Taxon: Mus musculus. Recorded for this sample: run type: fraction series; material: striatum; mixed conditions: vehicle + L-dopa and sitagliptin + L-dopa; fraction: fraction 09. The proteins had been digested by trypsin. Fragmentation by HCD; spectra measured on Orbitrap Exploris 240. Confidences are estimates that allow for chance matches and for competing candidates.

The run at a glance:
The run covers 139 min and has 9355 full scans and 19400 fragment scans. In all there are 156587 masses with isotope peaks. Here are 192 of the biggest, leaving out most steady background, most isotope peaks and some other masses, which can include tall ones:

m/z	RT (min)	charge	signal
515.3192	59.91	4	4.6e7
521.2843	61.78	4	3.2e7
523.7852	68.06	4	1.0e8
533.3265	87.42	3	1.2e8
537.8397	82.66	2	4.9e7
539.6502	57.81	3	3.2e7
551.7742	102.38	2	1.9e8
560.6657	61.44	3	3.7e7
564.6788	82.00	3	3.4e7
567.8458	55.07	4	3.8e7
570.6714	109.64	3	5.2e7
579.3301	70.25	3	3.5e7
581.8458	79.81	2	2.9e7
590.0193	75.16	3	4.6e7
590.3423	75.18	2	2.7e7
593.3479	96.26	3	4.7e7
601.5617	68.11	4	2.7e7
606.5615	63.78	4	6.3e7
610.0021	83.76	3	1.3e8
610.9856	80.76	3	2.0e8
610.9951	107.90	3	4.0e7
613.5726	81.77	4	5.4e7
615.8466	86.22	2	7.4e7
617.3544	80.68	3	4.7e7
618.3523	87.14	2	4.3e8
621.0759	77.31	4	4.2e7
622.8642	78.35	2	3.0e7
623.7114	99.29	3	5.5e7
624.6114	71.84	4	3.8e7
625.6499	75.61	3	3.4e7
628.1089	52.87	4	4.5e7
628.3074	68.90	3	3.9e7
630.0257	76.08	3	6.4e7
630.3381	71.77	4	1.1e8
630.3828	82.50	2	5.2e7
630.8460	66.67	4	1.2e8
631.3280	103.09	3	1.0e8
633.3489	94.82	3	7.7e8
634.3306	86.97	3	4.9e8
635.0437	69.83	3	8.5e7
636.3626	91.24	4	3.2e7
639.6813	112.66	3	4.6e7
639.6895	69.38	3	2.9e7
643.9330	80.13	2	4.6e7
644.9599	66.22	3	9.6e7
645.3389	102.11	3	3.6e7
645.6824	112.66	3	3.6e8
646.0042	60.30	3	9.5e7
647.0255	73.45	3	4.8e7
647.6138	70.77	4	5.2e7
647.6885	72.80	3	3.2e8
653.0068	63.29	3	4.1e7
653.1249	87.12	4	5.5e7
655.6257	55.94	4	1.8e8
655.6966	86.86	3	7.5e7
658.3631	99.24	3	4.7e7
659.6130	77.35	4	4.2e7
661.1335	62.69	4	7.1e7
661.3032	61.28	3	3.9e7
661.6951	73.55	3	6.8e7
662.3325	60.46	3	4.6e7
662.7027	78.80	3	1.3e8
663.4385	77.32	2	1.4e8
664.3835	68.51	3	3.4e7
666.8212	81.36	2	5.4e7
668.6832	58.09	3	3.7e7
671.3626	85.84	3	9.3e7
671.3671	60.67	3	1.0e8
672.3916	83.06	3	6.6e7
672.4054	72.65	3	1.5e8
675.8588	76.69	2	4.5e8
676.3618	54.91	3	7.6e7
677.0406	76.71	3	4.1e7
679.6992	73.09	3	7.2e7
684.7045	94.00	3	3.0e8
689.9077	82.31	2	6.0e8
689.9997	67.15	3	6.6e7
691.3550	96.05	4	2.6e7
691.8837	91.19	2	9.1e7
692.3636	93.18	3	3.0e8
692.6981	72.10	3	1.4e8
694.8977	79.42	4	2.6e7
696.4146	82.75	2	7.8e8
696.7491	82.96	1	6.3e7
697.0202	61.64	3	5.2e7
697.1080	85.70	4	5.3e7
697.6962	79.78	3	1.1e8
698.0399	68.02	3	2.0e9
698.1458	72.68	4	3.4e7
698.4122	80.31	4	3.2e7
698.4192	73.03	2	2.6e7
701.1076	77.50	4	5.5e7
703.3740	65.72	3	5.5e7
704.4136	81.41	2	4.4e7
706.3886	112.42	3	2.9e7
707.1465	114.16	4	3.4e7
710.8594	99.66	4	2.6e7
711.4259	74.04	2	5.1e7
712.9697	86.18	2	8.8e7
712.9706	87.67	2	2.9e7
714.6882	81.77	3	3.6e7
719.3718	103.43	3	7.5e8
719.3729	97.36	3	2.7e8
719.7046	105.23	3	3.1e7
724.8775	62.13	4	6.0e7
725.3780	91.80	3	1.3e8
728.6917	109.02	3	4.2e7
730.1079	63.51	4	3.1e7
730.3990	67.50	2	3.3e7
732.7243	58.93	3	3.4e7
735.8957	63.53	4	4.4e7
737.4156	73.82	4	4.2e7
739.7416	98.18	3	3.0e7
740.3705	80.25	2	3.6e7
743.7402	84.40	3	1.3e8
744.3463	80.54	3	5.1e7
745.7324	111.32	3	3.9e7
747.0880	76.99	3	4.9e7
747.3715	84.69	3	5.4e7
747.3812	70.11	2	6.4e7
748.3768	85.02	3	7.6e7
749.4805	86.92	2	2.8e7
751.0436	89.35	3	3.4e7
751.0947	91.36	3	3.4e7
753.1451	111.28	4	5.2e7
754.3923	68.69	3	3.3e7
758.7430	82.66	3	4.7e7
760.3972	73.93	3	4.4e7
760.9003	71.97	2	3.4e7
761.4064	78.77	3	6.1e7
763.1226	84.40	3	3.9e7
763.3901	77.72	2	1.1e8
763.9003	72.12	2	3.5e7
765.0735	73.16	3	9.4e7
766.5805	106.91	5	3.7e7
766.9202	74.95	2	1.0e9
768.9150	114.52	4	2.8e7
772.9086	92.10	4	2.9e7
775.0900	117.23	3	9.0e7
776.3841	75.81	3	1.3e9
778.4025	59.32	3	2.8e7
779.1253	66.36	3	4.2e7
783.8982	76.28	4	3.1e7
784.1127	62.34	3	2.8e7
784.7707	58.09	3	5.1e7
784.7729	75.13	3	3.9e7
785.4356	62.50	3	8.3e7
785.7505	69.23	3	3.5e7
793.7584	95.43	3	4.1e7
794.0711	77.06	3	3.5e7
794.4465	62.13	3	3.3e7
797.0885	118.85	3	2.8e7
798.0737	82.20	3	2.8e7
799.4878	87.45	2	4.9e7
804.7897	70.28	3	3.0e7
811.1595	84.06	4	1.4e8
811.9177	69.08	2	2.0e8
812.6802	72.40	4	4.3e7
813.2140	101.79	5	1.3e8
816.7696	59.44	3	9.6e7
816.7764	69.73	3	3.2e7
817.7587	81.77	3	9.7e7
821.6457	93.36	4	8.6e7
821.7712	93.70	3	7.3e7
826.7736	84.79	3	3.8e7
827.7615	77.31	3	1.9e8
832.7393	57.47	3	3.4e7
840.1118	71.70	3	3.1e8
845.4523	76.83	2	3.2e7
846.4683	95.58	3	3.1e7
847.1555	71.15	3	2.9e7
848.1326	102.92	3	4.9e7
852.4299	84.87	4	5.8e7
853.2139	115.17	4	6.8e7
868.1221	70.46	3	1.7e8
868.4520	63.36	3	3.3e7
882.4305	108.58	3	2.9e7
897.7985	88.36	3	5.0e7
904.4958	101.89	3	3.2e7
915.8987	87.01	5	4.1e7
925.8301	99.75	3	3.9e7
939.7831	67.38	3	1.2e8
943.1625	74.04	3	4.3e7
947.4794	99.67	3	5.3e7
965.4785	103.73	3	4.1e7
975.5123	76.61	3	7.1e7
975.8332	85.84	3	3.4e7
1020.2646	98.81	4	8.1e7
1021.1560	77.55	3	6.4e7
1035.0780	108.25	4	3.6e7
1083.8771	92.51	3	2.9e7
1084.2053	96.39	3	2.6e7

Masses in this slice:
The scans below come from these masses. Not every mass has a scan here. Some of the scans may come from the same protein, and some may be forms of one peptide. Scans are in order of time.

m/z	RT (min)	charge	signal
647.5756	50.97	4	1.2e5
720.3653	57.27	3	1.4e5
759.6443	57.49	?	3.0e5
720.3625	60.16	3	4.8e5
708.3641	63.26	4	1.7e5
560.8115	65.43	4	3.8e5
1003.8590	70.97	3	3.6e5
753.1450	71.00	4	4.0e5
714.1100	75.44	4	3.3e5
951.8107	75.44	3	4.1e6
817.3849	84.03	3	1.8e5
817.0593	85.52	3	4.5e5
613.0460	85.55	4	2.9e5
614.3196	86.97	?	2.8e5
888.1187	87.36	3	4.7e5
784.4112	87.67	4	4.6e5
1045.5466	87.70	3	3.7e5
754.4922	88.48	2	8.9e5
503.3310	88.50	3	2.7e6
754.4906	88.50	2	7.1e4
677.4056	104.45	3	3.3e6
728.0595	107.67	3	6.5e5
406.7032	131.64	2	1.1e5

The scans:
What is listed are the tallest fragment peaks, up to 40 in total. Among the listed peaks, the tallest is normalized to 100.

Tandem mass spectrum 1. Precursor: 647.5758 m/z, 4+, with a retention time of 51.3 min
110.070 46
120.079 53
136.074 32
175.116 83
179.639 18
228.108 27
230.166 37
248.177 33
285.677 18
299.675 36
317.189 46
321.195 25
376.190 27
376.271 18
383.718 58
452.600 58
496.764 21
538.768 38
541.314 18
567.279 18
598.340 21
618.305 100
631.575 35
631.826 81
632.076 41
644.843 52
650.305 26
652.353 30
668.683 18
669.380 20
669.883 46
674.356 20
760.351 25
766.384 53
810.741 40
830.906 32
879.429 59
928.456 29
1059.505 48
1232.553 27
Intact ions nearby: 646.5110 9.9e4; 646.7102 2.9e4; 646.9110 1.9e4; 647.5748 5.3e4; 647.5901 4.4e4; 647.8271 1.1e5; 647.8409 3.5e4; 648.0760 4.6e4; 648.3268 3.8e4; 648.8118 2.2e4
Assignments: 175.116 -> y1+ | 631.826 -> precursor-CH4SO++++ 13C | 879.429 -> y16++ | 766.384 -> y14++ | 644.843 -> y11++ | 1059.505 -> y9-NH3+ | 317.189 -> y3+ | 632.076 -> precursor-CH4SO++++ 13C2 | 538.768 -> y9++ | 230.166 -> whole tag | 631.575 -> precursor-CH4SO++++ | 136.074 -> Imm-Y | 830.906 -> y15++ | 376.190 -> y6++ | 650.305 -> b10++ | 760.351 -> internal-PLDRYD | 598.340 -> b3-CH4SO+ | 669.380 -> b4-CH4SO+
Possible peptides:
#1 [+229.1629]-RM[+15.9949]EAPPEGADLVPLDRYDAAR, probability 0.90
From: Calmodulin-regulated spectrin-associated protein 1 (Camsap1, A2AHC3)

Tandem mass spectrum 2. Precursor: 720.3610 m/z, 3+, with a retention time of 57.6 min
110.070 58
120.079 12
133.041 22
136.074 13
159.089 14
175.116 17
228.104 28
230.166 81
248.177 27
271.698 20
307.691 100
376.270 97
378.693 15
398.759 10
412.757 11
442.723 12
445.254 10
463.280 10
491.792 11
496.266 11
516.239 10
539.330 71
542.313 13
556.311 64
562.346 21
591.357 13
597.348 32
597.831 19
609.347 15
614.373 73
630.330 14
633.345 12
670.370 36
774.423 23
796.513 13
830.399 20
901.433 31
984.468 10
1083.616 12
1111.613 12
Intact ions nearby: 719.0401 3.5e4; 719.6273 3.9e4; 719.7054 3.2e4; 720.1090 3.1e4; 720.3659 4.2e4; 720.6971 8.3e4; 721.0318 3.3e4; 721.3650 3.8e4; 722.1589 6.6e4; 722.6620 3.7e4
Assignments: 307.691 -> b3++ | 376.270 -> y1+ | 230.166 -> whole tag | 614.373 -> b3+ | 539.330 -> y2+ | 556.311 -> b8++ | 670.370 -> y3+ | 597.348 -> b3-NH3+ | 901.433 -> y5+ | 133.041 -> Imm-C(cam) | 830.399 -> y4+ | 136.074 -> Imm-Y | 1083.616 -> a8+ | 1111.613 -> b8+ | 412.757 -> b5++ | 491.792 -> b7++ | 463.280 -> b6++ | 984.468 -> y6-CH4SO+
Possible peptides:
#1 [+229.1629]-RLDPLTGEM[+15.9949]AC[+57.0215]MYK[+229.1629], probability 0.99
From: Oxysterol-binding protein 2 (Osbp2, Q5QNQ6)

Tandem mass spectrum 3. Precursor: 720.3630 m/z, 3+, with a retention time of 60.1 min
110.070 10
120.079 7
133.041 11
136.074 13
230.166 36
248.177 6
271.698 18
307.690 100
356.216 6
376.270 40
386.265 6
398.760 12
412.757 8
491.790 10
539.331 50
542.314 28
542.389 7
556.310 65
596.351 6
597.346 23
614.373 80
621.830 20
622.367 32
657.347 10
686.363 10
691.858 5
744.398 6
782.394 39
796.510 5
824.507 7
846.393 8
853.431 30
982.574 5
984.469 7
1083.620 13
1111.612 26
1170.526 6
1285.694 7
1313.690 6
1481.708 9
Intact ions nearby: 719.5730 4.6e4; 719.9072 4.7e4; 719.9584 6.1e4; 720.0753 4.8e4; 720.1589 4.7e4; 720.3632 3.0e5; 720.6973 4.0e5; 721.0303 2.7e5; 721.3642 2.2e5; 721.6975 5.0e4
Same precursor as scan 2, but 2 min later. A modification may sit on another residue here, which would move the fragments between the two sites. The peaks in common include scan 2's b3+, b3++, b5++, b7++, b8+, b8++, y1+ and y2+.
Assignments: 307.690 -> b3++ | 614.373 -> b3+ | 556.310 -> b8++ | 539.331 -> y2+ | 376.270 -> y1+ | 782.394 -> y4-CH4SO+ | 230.166 -> whole tag | 622.367 -> y3-CH4SO+ | 853.431 -> y5-CH4SO+ | 1111.612 -> b8+ | 597.346 -> b3-NH3+ | 621.830 -> b9++ | 136.074 -> Imm-Y | 1083.620 -> a8+ | 133.041 -> Imm-C(cam) | 686.363 -> y3+ | 657.347 -> b10++ | 491.790 -> b7++ | 1481.708 -> y11-CH4SO+ | 412.757 -> b5++ | 846.393 -> y4+ | 1285.694 -> a10+ | 984.469 -> y6-CH4SO+ | 824.507 -> b5+ | 1170.526 -> y8-CH4SO+ | 356.216 -> b4++ | 386.265 -> b1+ | 1313.690 -> b10+ | 796.510 -> a5+ | 982.574 -> b7+
Possible peptides:
#1 [+229.1629]-RLDPLTGEMAC[+57.0215]M[+15.9949]YK[+229.1629], probability 0.99
From: Oxysterol-binding protein 2 (Osbp2, Q5QNQ6)

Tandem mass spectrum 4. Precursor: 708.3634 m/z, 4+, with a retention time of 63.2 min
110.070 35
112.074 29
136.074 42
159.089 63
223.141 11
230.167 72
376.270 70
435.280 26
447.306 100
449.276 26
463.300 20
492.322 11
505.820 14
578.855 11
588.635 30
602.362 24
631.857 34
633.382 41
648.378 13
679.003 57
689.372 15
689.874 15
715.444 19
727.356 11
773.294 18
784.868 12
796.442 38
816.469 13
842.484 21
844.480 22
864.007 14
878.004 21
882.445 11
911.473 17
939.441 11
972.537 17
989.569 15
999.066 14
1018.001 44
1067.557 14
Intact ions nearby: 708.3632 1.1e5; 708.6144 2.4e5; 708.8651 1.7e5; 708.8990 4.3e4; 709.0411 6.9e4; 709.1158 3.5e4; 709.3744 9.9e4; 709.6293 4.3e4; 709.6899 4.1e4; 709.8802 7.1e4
Assignments: 447.306 -> y2+ | 230.167 -> whole tag | 376.270 -> y1+ | 159.089 -> Imm-W | 679.003 -> b13+++ | 1018.001 -> b13++ | 136.074 -> Imm-Y | 633.382 -> y3+ | 796.442 -> y4+ | 110.070 -> Imm-H | 631.857 -> b6++ | 588.635 -> b10+++ | 449.276 -> b3++ | 911.473 -> y5+ | 689.874 -> b7++ 13C | 689.372 -> b7++ | 505.820 -> b4++ | 1067.557 -> y7+ | 784.868 -> y11++ | 727.356 -> y10++ | 882.445 -> b10++
Possible peptides:
#1 [+229.1629]-K[+229.1629]YFLHDDRDDGVDYWAK[+229.1629], probability 0.99
From: Bcl-2-associated transcription factor 1 (Bclaf1, Q8K019)

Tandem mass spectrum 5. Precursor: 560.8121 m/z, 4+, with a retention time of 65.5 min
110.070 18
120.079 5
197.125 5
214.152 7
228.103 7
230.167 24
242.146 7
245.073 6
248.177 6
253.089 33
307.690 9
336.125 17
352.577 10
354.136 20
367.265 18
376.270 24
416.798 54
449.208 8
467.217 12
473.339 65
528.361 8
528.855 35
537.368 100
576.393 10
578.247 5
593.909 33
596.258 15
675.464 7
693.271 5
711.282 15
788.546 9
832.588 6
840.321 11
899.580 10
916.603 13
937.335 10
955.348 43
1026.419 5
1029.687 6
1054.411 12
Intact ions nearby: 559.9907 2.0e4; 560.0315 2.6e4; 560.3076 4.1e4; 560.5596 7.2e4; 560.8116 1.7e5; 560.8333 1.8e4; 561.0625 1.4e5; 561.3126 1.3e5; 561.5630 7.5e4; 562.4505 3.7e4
Assignments: 537.368 -> y5++ | 473.339 -> y4++ | 416.798 -> y3++ | 955.348 -> b8+ | 528.855 -> y5-NH3++ | 253.089 -> b2+ | 593.909 -> y6++ | 376.270 -> y1+ | 230.167 -> whole tag | 354.136 -> b3+ | 110.070 -> Imm-H | 367.265 -> y2++ | 336.125 -> b3-H2O+ | 596.258 -> b5+ | 711.282 -> b6+ | 1054.411 -> b9+ | 467.217 -> b4+ | 840.321 -> b7+ | 937.335 -> b8-H2O+ | 449.208 -> b4-H2O+ | 242.146 -> internal-IQ | 214.152 -> internal-IQ-CO | 245.073 -> internal-ED | 832.588 -> y3+ | 1026.419 -> a9+ | 578.247 -> b5-H2O+ | 693.271 -> b6-H2O+
Possible peptides:
#1 DHTLEDEDVIQIVK[+229.1629]K[+229.1629], probability 0.99
From: Developmentally-regulated GTP-binding protein 1 (Drg1, P32233)

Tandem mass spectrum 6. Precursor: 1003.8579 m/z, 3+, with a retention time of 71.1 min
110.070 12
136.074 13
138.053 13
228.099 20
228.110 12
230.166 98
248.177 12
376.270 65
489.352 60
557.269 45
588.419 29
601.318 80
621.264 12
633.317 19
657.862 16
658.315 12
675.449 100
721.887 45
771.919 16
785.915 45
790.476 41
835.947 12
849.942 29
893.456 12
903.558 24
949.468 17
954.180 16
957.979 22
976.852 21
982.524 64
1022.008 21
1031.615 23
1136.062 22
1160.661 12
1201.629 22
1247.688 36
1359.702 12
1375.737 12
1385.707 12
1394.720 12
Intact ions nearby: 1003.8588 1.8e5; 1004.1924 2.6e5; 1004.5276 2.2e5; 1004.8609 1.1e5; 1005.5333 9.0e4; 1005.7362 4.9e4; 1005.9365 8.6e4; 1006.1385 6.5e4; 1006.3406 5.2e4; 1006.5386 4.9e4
Assignments: 675.449 -> y4+ | 230.166 -> whole tag | 376.270 -> y1+ | 982.524 -> precursor-CH4SO+++ | 489.352 -> y2+ | 557.269 -> b3-CH4SO+ | 790.476 -> y5+ | 1247.688 -> y9+ | 588.419 -> y3+ | 903.558 -> y6+ | 1031.615 -> y7+ | 1201.629 -> b7-CH4SO+ | 633.317 -> b7++ | 1375.737 -> y10+ | 658.315 -> b4-CH4SO+ | 1160.661 -> y8+ | 621.264 -> b3+
Possible peptides:
#1 [+229.1629]-M[+15.9949]EDTAK[+229.1629]DLQQQSEQLDSVLK[+229.1629], probability 0.99
From: Synaptosomal-associated protein 47 (Snap47, Q8R570)

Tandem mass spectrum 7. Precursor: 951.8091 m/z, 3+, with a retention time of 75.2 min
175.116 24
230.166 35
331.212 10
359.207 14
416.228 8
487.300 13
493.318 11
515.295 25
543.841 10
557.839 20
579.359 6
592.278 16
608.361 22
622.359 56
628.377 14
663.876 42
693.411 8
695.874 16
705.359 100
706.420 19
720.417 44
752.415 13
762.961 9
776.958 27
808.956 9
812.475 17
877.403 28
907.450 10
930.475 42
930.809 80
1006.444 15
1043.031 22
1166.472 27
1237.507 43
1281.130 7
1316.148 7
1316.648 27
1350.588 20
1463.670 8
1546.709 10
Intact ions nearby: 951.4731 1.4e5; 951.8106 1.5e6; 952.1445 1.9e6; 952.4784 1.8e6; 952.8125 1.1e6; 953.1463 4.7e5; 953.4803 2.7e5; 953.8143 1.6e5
Assignments: 705.359 -> y6+ | 930.809 -> precursor-CH4SO+++ 13C | 622.359 -> b7++ | 1237.507 -> y11+ | 930.475 -> precursor-CH4SO+++ | 230.166 -> whole tag | 877.403 -> y8+ | 1166.472 -> y10+ | 515.295 -> b3+ | 175.116 -> y1+ | 557.839 -> b6++ | 1350.588 -> y12+ | 695.874 -> b8++ | 592.278 -> y5+ | 1006.444 -> y9+ | 628.377 -> b4+ | 359.207 -> b1+ | 487.300 -> a3+ | 752.415 -> b9++ | 493.318 -> b5++ | 331.212 -> a1+ | 1546.709 -> y14-CH4SO+ | 808.956 -> b10++ | 1463.670 -> y13+ | 416.228 -> b2+
Possible peptides:
#1 [+229.1629]-EGVLK[+229.1629]EEM[+15.9949]LLAC[+57.0215]EGDIGTC[+57.0215]VR, probability 0.99
From: Adipose-secreted signaling protein (Adissp, Q9D1K7)

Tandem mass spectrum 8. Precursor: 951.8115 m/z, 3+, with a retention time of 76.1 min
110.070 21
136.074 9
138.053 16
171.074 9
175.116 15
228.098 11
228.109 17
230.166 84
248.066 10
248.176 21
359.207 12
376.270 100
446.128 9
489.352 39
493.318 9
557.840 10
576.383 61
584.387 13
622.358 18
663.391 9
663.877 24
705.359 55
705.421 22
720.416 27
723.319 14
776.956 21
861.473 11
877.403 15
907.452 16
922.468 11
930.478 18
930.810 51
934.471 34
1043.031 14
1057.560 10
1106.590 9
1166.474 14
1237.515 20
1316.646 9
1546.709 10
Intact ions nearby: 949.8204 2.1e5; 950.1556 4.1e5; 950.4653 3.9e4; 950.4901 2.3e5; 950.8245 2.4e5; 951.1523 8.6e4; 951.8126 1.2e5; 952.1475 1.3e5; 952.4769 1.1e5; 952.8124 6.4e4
Same precursor as scan 7. Recurring here: scan 7's b5++, b6++, b7++, y1+, y6+, y8+, y10+ and y11+.
Assignments: 230.166 -> whole tag | 705.359 -> y6+ | 930.810 -> precursor-CH4SO+++ 13C | 1237.515 -> y11+ | 622.358 -> b7++ | 930.478 -> precursor-CH4SO+++ | 175.116 -> y1+ | 877.403 -> y8+ | 1166.474 -> y10+ | 359.207 -> b1+ | 1546.709 -> y14-CH4SO+ | 557.840 -> b6++ | 493.318 -> b5++
Possible peptides:
#1 [+229.1629]-EGVLK[+229.1629]EEM[+15.9949]LLAC[+57.0215]EGDIGTC[+57.0215]VR, probability 0.90
From: Adipose-secreted signaling protein (Adissp, Q9D1K7)

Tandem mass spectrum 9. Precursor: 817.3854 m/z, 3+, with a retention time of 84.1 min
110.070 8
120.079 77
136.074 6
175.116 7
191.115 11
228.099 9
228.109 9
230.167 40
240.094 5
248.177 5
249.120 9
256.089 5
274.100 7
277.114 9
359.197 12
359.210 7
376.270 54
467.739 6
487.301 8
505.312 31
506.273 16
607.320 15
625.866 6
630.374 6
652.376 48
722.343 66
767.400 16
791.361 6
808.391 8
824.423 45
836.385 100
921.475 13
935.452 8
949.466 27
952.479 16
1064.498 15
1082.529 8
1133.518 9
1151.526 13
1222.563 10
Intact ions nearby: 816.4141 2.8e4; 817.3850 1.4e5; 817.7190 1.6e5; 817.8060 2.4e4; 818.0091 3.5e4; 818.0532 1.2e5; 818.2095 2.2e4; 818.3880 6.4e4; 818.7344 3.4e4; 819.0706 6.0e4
Assignments: 836.385 -> b5+ | 120.079 -> Imm-F | 722.343 -> b4+ | 376.270 -> y1+ | 652.376 -> y3+ | 824.423 -> y5+ | 230.167 -> whole tag | 505.312 -> y2+ | 949.466 -> b6+ | 506.273 -> b2+ | 767.400 -> y4+ | 952.479 -> y6+ | 607.320 -> b3+ | 1064.498 -> b7+ | 921.475 -> a6+ | 1151.526 -> b8+ | 1222.563 -> b9+ | 277.114 -> internal-FE | 249.120 -> internal-FT | 1133.518 -> b8-H2O+ | 487.301 -> y2-H2O+ | 808.391 -> a5+ | 935.452 -> y6-NH3+ | 274.100 -> internal-N[+0.9840]SA | 359.210 -> b1+ | 467.739 -> y6-H2O++ | 256.089 -> internal-N[+0.9840]SA-H2O
Possible peptides:
#1 [+229.1629]-EFTDNIN[+0.9840]SAFEQGDFEK[+229.1629], probability 0.99
From: Iron-sulfur cluster co-chaperone protein HscB (Hscb, Q8K3A0)

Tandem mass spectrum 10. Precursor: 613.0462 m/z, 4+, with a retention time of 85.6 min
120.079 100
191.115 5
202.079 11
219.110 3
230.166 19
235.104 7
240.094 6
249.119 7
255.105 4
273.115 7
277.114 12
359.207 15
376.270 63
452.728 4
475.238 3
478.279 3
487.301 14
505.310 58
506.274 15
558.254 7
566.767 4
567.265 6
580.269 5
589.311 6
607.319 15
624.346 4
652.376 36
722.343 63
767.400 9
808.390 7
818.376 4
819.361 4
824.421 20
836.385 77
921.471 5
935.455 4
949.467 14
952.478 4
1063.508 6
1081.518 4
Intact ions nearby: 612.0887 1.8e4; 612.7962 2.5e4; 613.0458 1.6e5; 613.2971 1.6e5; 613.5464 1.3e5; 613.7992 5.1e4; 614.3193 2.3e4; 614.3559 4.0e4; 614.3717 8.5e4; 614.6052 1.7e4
Relative to scan 9, this peptide measures about 0.98 Da lighter. Shared peaks include scan 9's b5+, b6+, y1+, y2+, y3+, y4+, y5+ and y6+. Shifted by that mass: that scan's b7+ to 1063.508.
Assignments: 120.079 -> Imm-F | 836.385 -> b5+ | 376.270 -> y1+ | 722.343 -> b4+ | 505.310 -> y2+ | 652.376 -> y3+ | 824.421 -> y5+ | 230.166 -> whole tag | 506.274 -> b2+ | 607.319 -> b3+ | 359.207 -> b1+ | 949.467 -> b6+ | 487.301 -> y2-H2O+ | 277.114 -> internal-FE | 202.079 -> internal-NS | 767.400 -> y4+ | 249.119 -> internal-FT | 273.115 -> internal-NSA | 808.390 -> a5+ | 589.311 -> b3-H2O+ | 1063.508 -> b7+ | 921.471 -> a6+ | 191.115 -> internal-AF-CO | 952.478 -> y6+ | 255.105 -> internal-NSA-H2O | 1081.518 -> y7+ | 819.361 -> b5-NH3+ | 818.376 -> b5-H2O+ | 935.455 -> y6-NH3+ | 219.110 -> internal-AF | 478.279 -> a2+
Possible peptides:
#1 [+229.1629]-EFTDNINSAFEQGDFEK[+229.1629], probability 0.99
From: Iron-sulfur cluster co-chaperone protein HscB (Hscb, Q8K3A0)

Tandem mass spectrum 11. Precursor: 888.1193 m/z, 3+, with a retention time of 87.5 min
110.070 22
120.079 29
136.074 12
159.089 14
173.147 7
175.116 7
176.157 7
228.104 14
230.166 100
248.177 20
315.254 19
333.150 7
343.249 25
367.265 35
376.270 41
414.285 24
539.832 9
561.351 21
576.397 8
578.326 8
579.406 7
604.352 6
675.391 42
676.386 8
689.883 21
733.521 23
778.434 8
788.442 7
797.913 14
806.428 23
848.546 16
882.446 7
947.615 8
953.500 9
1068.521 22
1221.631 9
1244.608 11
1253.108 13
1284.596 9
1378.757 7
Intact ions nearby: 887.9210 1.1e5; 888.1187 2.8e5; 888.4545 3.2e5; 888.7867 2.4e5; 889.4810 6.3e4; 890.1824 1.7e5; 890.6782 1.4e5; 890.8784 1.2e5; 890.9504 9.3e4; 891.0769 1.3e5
Assignments: 230.166 -> whole tag | 675.391 -> b4+ | 376.270 -> y1+ | 367.265 -> y2++ | 120.079 -> Imm-F | 343.249 -> b1+ | 414.285 -> b2+ | 733.521 -> y2+ | 806.428 -> b5+ | 1068.521 -> b7+ | 689.883 -> y8++ | 561.351 -> b3+ | 315.254 -> a1+ | 848.546 -> y3+ | 797.913 -> y10++ | 953.500 -> b6+ | 539.832 -> y5++ | 1284.596 -> b9+ | 947.615 -> y4+ | 778.434 -> a5+ | 882.446 -> precursor-NH3+++ | 333.150 -> internal-AFN | 1378.757 -> y8+ | 604.352 -> y6++
Possible peptides:
#1 [+229.1629]-IAFNMFDTDGNEMVDK[+229.1629]K[+229.1629], probability 0.99
From: Calcium uptake protein 3, mitochondrial (Micu3, Q9CTY5)

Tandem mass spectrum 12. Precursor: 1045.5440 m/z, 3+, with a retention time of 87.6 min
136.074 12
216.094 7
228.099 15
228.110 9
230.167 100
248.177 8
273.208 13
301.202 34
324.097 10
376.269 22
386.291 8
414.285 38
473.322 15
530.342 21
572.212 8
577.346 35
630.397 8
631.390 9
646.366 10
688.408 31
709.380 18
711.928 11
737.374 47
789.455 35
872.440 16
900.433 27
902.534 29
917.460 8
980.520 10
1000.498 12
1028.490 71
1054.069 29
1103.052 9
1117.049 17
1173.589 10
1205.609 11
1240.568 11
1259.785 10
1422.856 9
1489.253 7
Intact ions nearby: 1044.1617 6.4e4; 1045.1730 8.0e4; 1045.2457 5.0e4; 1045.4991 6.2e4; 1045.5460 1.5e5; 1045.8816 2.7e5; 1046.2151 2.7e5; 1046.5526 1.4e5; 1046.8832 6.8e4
Assignments: 230.167 -> whole tag | 1028.490 -> b6+ | 737.374 -> b4+ | 414.285 -> b2+ | 789.455 -> y6+ | 577.346 -> b3+ | 301.202 -> b1+ | 688.408 -> y5+ | 1054.069 -> y15++ | 902.534 -> y7+ | 900.433 -> b5+ | 376.269 -> y1+ | 530.342 -> y3+ | 709.380 -> a4+ | 1117.049 -> b14++ | 872.440 -> a5+ | 473.322 -> y2+ | 273.208 -> a1+ | 1000.498 -> a6+ | 136.074 -> Imm-Y | 1240.568 -> b8+ | 711.928 -> y9++ | 1173.589 -> b15++ | 1259.785 -> y8+ | 324.097 -> internal-YC[+57.0215] | 631.390 -> y4+ | 1422.856 -> y9+ | 386.291 -> a2+ | 630.397 -> y8++ | 572.212 -> internal-PDTEE | 216.094 -> internal-GTG
Possible peptides:
#1 [+229.1629]-ALYC[+57.0215]YQPDTEEIYK[+229.1629]LTGTGPK[+229.1629], probability 0.99
From: Calmodulin-regulated spectrin-associated protein 1 (Camsap1, A2AHC3)

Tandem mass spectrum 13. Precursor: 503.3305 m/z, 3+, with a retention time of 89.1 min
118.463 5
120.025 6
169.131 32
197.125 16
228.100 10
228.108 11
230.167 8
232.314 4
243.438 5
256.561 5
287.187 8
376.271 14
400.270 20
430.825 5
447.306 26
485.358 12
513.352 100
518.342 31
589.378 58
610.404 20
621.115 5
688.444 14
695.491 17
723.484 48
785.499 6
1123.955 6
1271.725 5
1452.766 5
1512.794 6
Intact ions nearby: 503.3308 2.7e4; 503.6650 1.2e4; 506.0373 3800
Assignments: 513.352 -> b3+ | 589.378 -> y4+ | 723.484 -> b5+ | 169.131 -> internal-PV-CO | 518.342 -> y3+ | 447.306 -> y2+ | 400.270 -> b2+ | 610.404 -> b4+ | 695.491 -> a5+ | 197.125 -> internal-PV | 688.444 -> y5+ | 376.271 -> y1+ | 485.358 -> a3+ | 287.187 -> b1+ | 230.167 -> whole tag | 785.499 -> y6+
Possible peptides:
#1 [+229.1629]-GLLPIPVAAAK[+229.1629], probability 0.99
From: Calcium uptake protein 3, mitochondrial (Micu3, Q9CTY5)

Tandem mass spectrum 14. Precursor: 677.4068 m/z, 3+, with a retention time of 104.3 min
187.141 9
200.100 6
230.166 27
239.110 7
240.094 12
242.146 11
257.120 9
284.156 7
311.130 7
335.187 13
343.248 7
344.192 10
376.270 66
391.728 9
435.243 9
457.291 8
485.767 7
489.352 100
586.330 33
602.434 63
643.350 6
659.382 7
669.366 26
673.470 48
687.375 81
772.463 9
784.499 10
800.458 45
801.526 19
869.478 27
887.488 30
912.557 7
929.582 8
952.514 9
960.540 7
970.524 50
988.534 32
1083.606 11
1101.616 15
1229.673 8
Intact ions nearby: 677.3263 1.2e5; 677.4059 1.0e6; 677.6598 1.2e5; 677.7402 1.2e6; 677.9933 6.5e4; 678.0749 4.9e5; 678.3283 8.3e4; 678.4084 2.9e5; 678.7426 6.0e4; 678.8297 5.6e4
Assignments: 489.352 -> y2+ | 687.375 -> b4+ | 376.270 -> y1+ | 602.434 -> y3+ | 970.524 -> b7-H2O+ | 673.470 -> y4+ | 800.458 -> b5+ | 586.330 -> b3+ | 988.534 -> b7+ | 887.488 -> b6+ | 869.478 -> b6-H2O+ | 230.166 -> whole tag | 669.366 -> b4-H2O+ | 801.526 -> y5+ | 1101.616 -> b8+ | 242.146 -> internal-LQ | 1083.606 -> b8-H2O+ | 784.499 -> y5-NH3+ | 257.120 -> internal-QQ | 772.463 -> a5+ | 457.291 -> b2+ | 929.582 -> y6+ | 1229.673 -> b9+ | 912.557 -> y6-NH3+ | 960.540 -> a7+ | 659.382 -> a4+ | 343.248 -> b1+ | 200.100 -> internal-QA
Possible peptides:
#1 [+229.1629]-LNETISTLQQAILK[+229.1629], probability 0.99
From: Calmodulin-regulated spectrin-associated protein 1 (Camsap1, A2AHC3)

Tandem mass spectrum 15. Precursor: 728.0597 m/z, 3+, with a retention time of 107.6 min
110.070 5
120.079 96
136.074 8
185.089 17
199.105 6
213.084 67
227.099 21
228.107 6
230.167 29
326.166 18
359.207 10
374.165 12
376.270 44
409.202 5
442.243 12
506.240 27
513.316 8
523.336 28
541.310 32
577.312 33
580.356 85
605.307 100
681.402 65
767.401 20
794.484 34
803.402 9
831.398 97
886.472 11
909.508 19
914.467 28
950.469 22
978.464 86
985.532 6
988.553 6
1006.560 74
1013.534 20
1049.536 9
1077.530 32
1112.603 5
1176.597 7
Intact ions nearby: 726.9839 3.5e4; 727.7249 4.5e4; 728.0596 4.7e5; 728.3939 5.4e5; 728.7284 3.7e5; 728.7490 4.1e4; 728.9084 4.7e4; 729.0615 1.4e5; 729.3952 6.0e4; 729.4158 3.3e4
Assignments: 605.307 -> b3+ | 831.398 -> b5+ | 120.079 -> Imm-F | 978.464 -> b6+ | 580.356 -> y3+ | 1006.560 -> y7+ | 213.084 -> internal-PD | 681.402 -> y4+ | 376.270 -> y1+ | 794.484 -> y5+ | 577.312 -> a3+ | 1077.530 -> b7+ | 541.310 -> b3-CH4SO+ | 230.167 -> whole tag | 914.467 -> b6-CH4SO+ | 523.336 -> y2+ | 506.240 -> b2+ | 950.469 -> a6+ | 227.099 -> internal-PE | 1013.534 -> b7-CH4SO+ | 767.401 -> b5-CH4SO+ | 909.508 -> y6+ | 326.166 -> internal-VPE | 185.089 -> internal-PD-CO | 442.243 -> b2-CH4SO+ | 374.165 -> internal-PEF | 359.207 -> b1+ | 1049.536 -> a7+ | 803.402 -> a5+ | 1176.597 -> b8+ | 988.553 -> y7-H2O+ | 199.105 -> internal-PE-CO | 1112.603 -> b8-CH4SO+
Possible peptides:
#1 [+229.1629]-EM[+15.9949]VPEFVVPDLTGFK[+229.1629], probability 0.99
From: Large ribosomal subunit protein mL41 (Mrpl41, Q9CQN7)

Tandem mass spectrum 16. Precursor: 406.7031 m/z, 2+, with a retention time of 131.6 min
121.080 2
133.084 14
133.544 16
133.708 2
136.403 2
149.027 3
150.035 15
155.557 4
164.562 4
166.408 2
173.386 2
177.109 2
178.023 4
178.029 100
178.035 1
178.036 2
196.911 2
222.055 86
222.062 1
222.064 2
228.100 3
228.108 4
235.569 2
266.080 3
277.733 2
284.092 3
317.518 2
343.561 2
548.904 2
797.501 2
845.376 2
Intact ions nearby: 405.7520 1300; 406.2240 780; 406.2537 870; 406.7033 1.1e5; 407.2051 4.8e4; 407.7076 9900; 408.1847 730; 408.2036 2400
Assignments: no assignments
Possible peptides: unknown

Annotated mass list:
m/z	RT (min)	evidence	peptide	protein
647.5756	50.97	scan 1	[+229.1629]-RM[+15.9949]EAPPEGADLVPLDRYDAAR	Camsap1
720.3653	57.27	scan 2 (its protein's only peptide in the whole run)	[+229.1629]-RLDPLTGEM[+15.9949]AC[+57.0215]MYK[+229.1629]	Osbp2 (rests on one peptide)
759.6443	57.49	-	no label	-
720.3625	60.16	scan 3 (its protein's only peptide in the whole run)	[+229.1629]-RLDPLTGEMAC[+57.0215]M[+15.9949]YK[+229.1629]	Osbp2 (rests on one peptide)
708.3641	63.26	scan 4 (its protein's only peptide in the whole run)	[+229.1629]-K[+229.1629]YFLHDDRDDGVDYWAK[+229.1629]	Bclaf1 (rests on one peptide)
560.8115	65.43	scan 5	DHTLEDEDVIQIVK[+229.1629]K[+229.1629]	Drg1
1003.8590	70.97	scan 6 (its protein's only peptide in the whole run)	[+229.1629]-M[+15.9949]EDTAK[+229.1629]DLQQQSEQLDSVLK[+229.1629]	Snap47 (rests on one peptide)
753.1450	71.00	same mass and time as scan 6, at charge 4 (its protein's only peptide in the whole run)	[+229.1629]-M[+15.9949]EDTAK[+229.1629]DLQQQSEQLDSVLK[+229.1629]	Snap47 (rests on one peptide)
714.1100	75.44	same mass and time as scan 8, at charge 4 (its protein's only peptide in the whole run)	[+229.1629]-EGVLK[+229.1629]EEM[+15.9949]LLAC[+57.0215]EGDIGTC[+57.0215]VR	Adissp (rests on one peptide)
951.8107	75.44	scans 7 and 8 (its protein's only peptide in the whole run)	[+229.1629]-EGVLK[+229.1629]EEM[+15.9949]LLAC[+57.0215]EGDIGTC[+57.0215]VR	Adissp (rests on one peptide)
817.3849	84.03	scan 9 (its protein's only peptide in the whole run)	[+229.1629]-EFTDNIN[+0.9840]SAFEQGDFEK[+229.1629]	Hscb (rests on one peptide)
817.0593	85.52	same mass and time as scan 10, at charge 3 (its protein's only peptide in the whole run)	[+229.1629]-EFTDNINSAFEQGDFEK[+229.1629]	Hscb (rests on one peptide)
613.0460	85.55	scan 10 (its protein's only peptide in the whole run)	[+229.1629]-EFTDNINSAFEQGDFEK[+229.1629]	Hscb (rests on one peptide)
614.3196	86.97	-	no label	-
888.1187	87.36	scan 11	[+229.1629]-IAFNMFDTDGNEMVDK[+229.1629]K[+229.1629]	Micu3
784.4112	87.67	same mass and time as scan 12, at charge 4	[+229.1629]-ALYC[+57.0215]YQPDTEEIYK[+229.1629]LTGTGPK[+229.1629]	Camsap1
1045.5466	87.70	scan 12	[+229.1629]-ALYC[+57.0215]YQPDTEEIYK[+229.1629]LTGTGPK[+229.1629]	Camsap1
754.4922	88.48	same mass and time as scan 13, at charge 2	[+229.1629]-GLLPIPVAAAK[+229.1629]	Micu3
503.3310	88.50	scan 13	[+229.1629]-GLLPIPVAAAK[+229.1629]	Micu3
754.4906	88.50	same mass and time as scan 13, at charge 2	[+229.1629]-GLLPIPVAAAK[+229.1629]	Micu3
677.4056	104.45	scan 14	[+229.1629]-LNETISTLQQAILK[+229.1629]	Camsap1
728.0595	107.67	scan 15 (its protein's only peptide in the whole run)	[+229.1629]-EM[+15.9949]VPEFVVPDLTGFK[+229.1629]	Mrpl41 (rests on one peptide)
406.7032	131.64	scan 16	no label	-

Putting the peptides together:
- Scans 1, 12 and 14: 3 peptides of Calmodulin-regulated spectrin-associated protein 1 (Camsap1, A2AHC3). These scans cover residues 15-35, 1016-1029 and 1504-1524 of its 1581 residues.
- Scans 11 and 13: 2 peptides of Calcium uptake protein 3, mitochondrial (Micu3, Q9CTY5). These scans cover residues 108-118 and 232-248 of its 523 residues.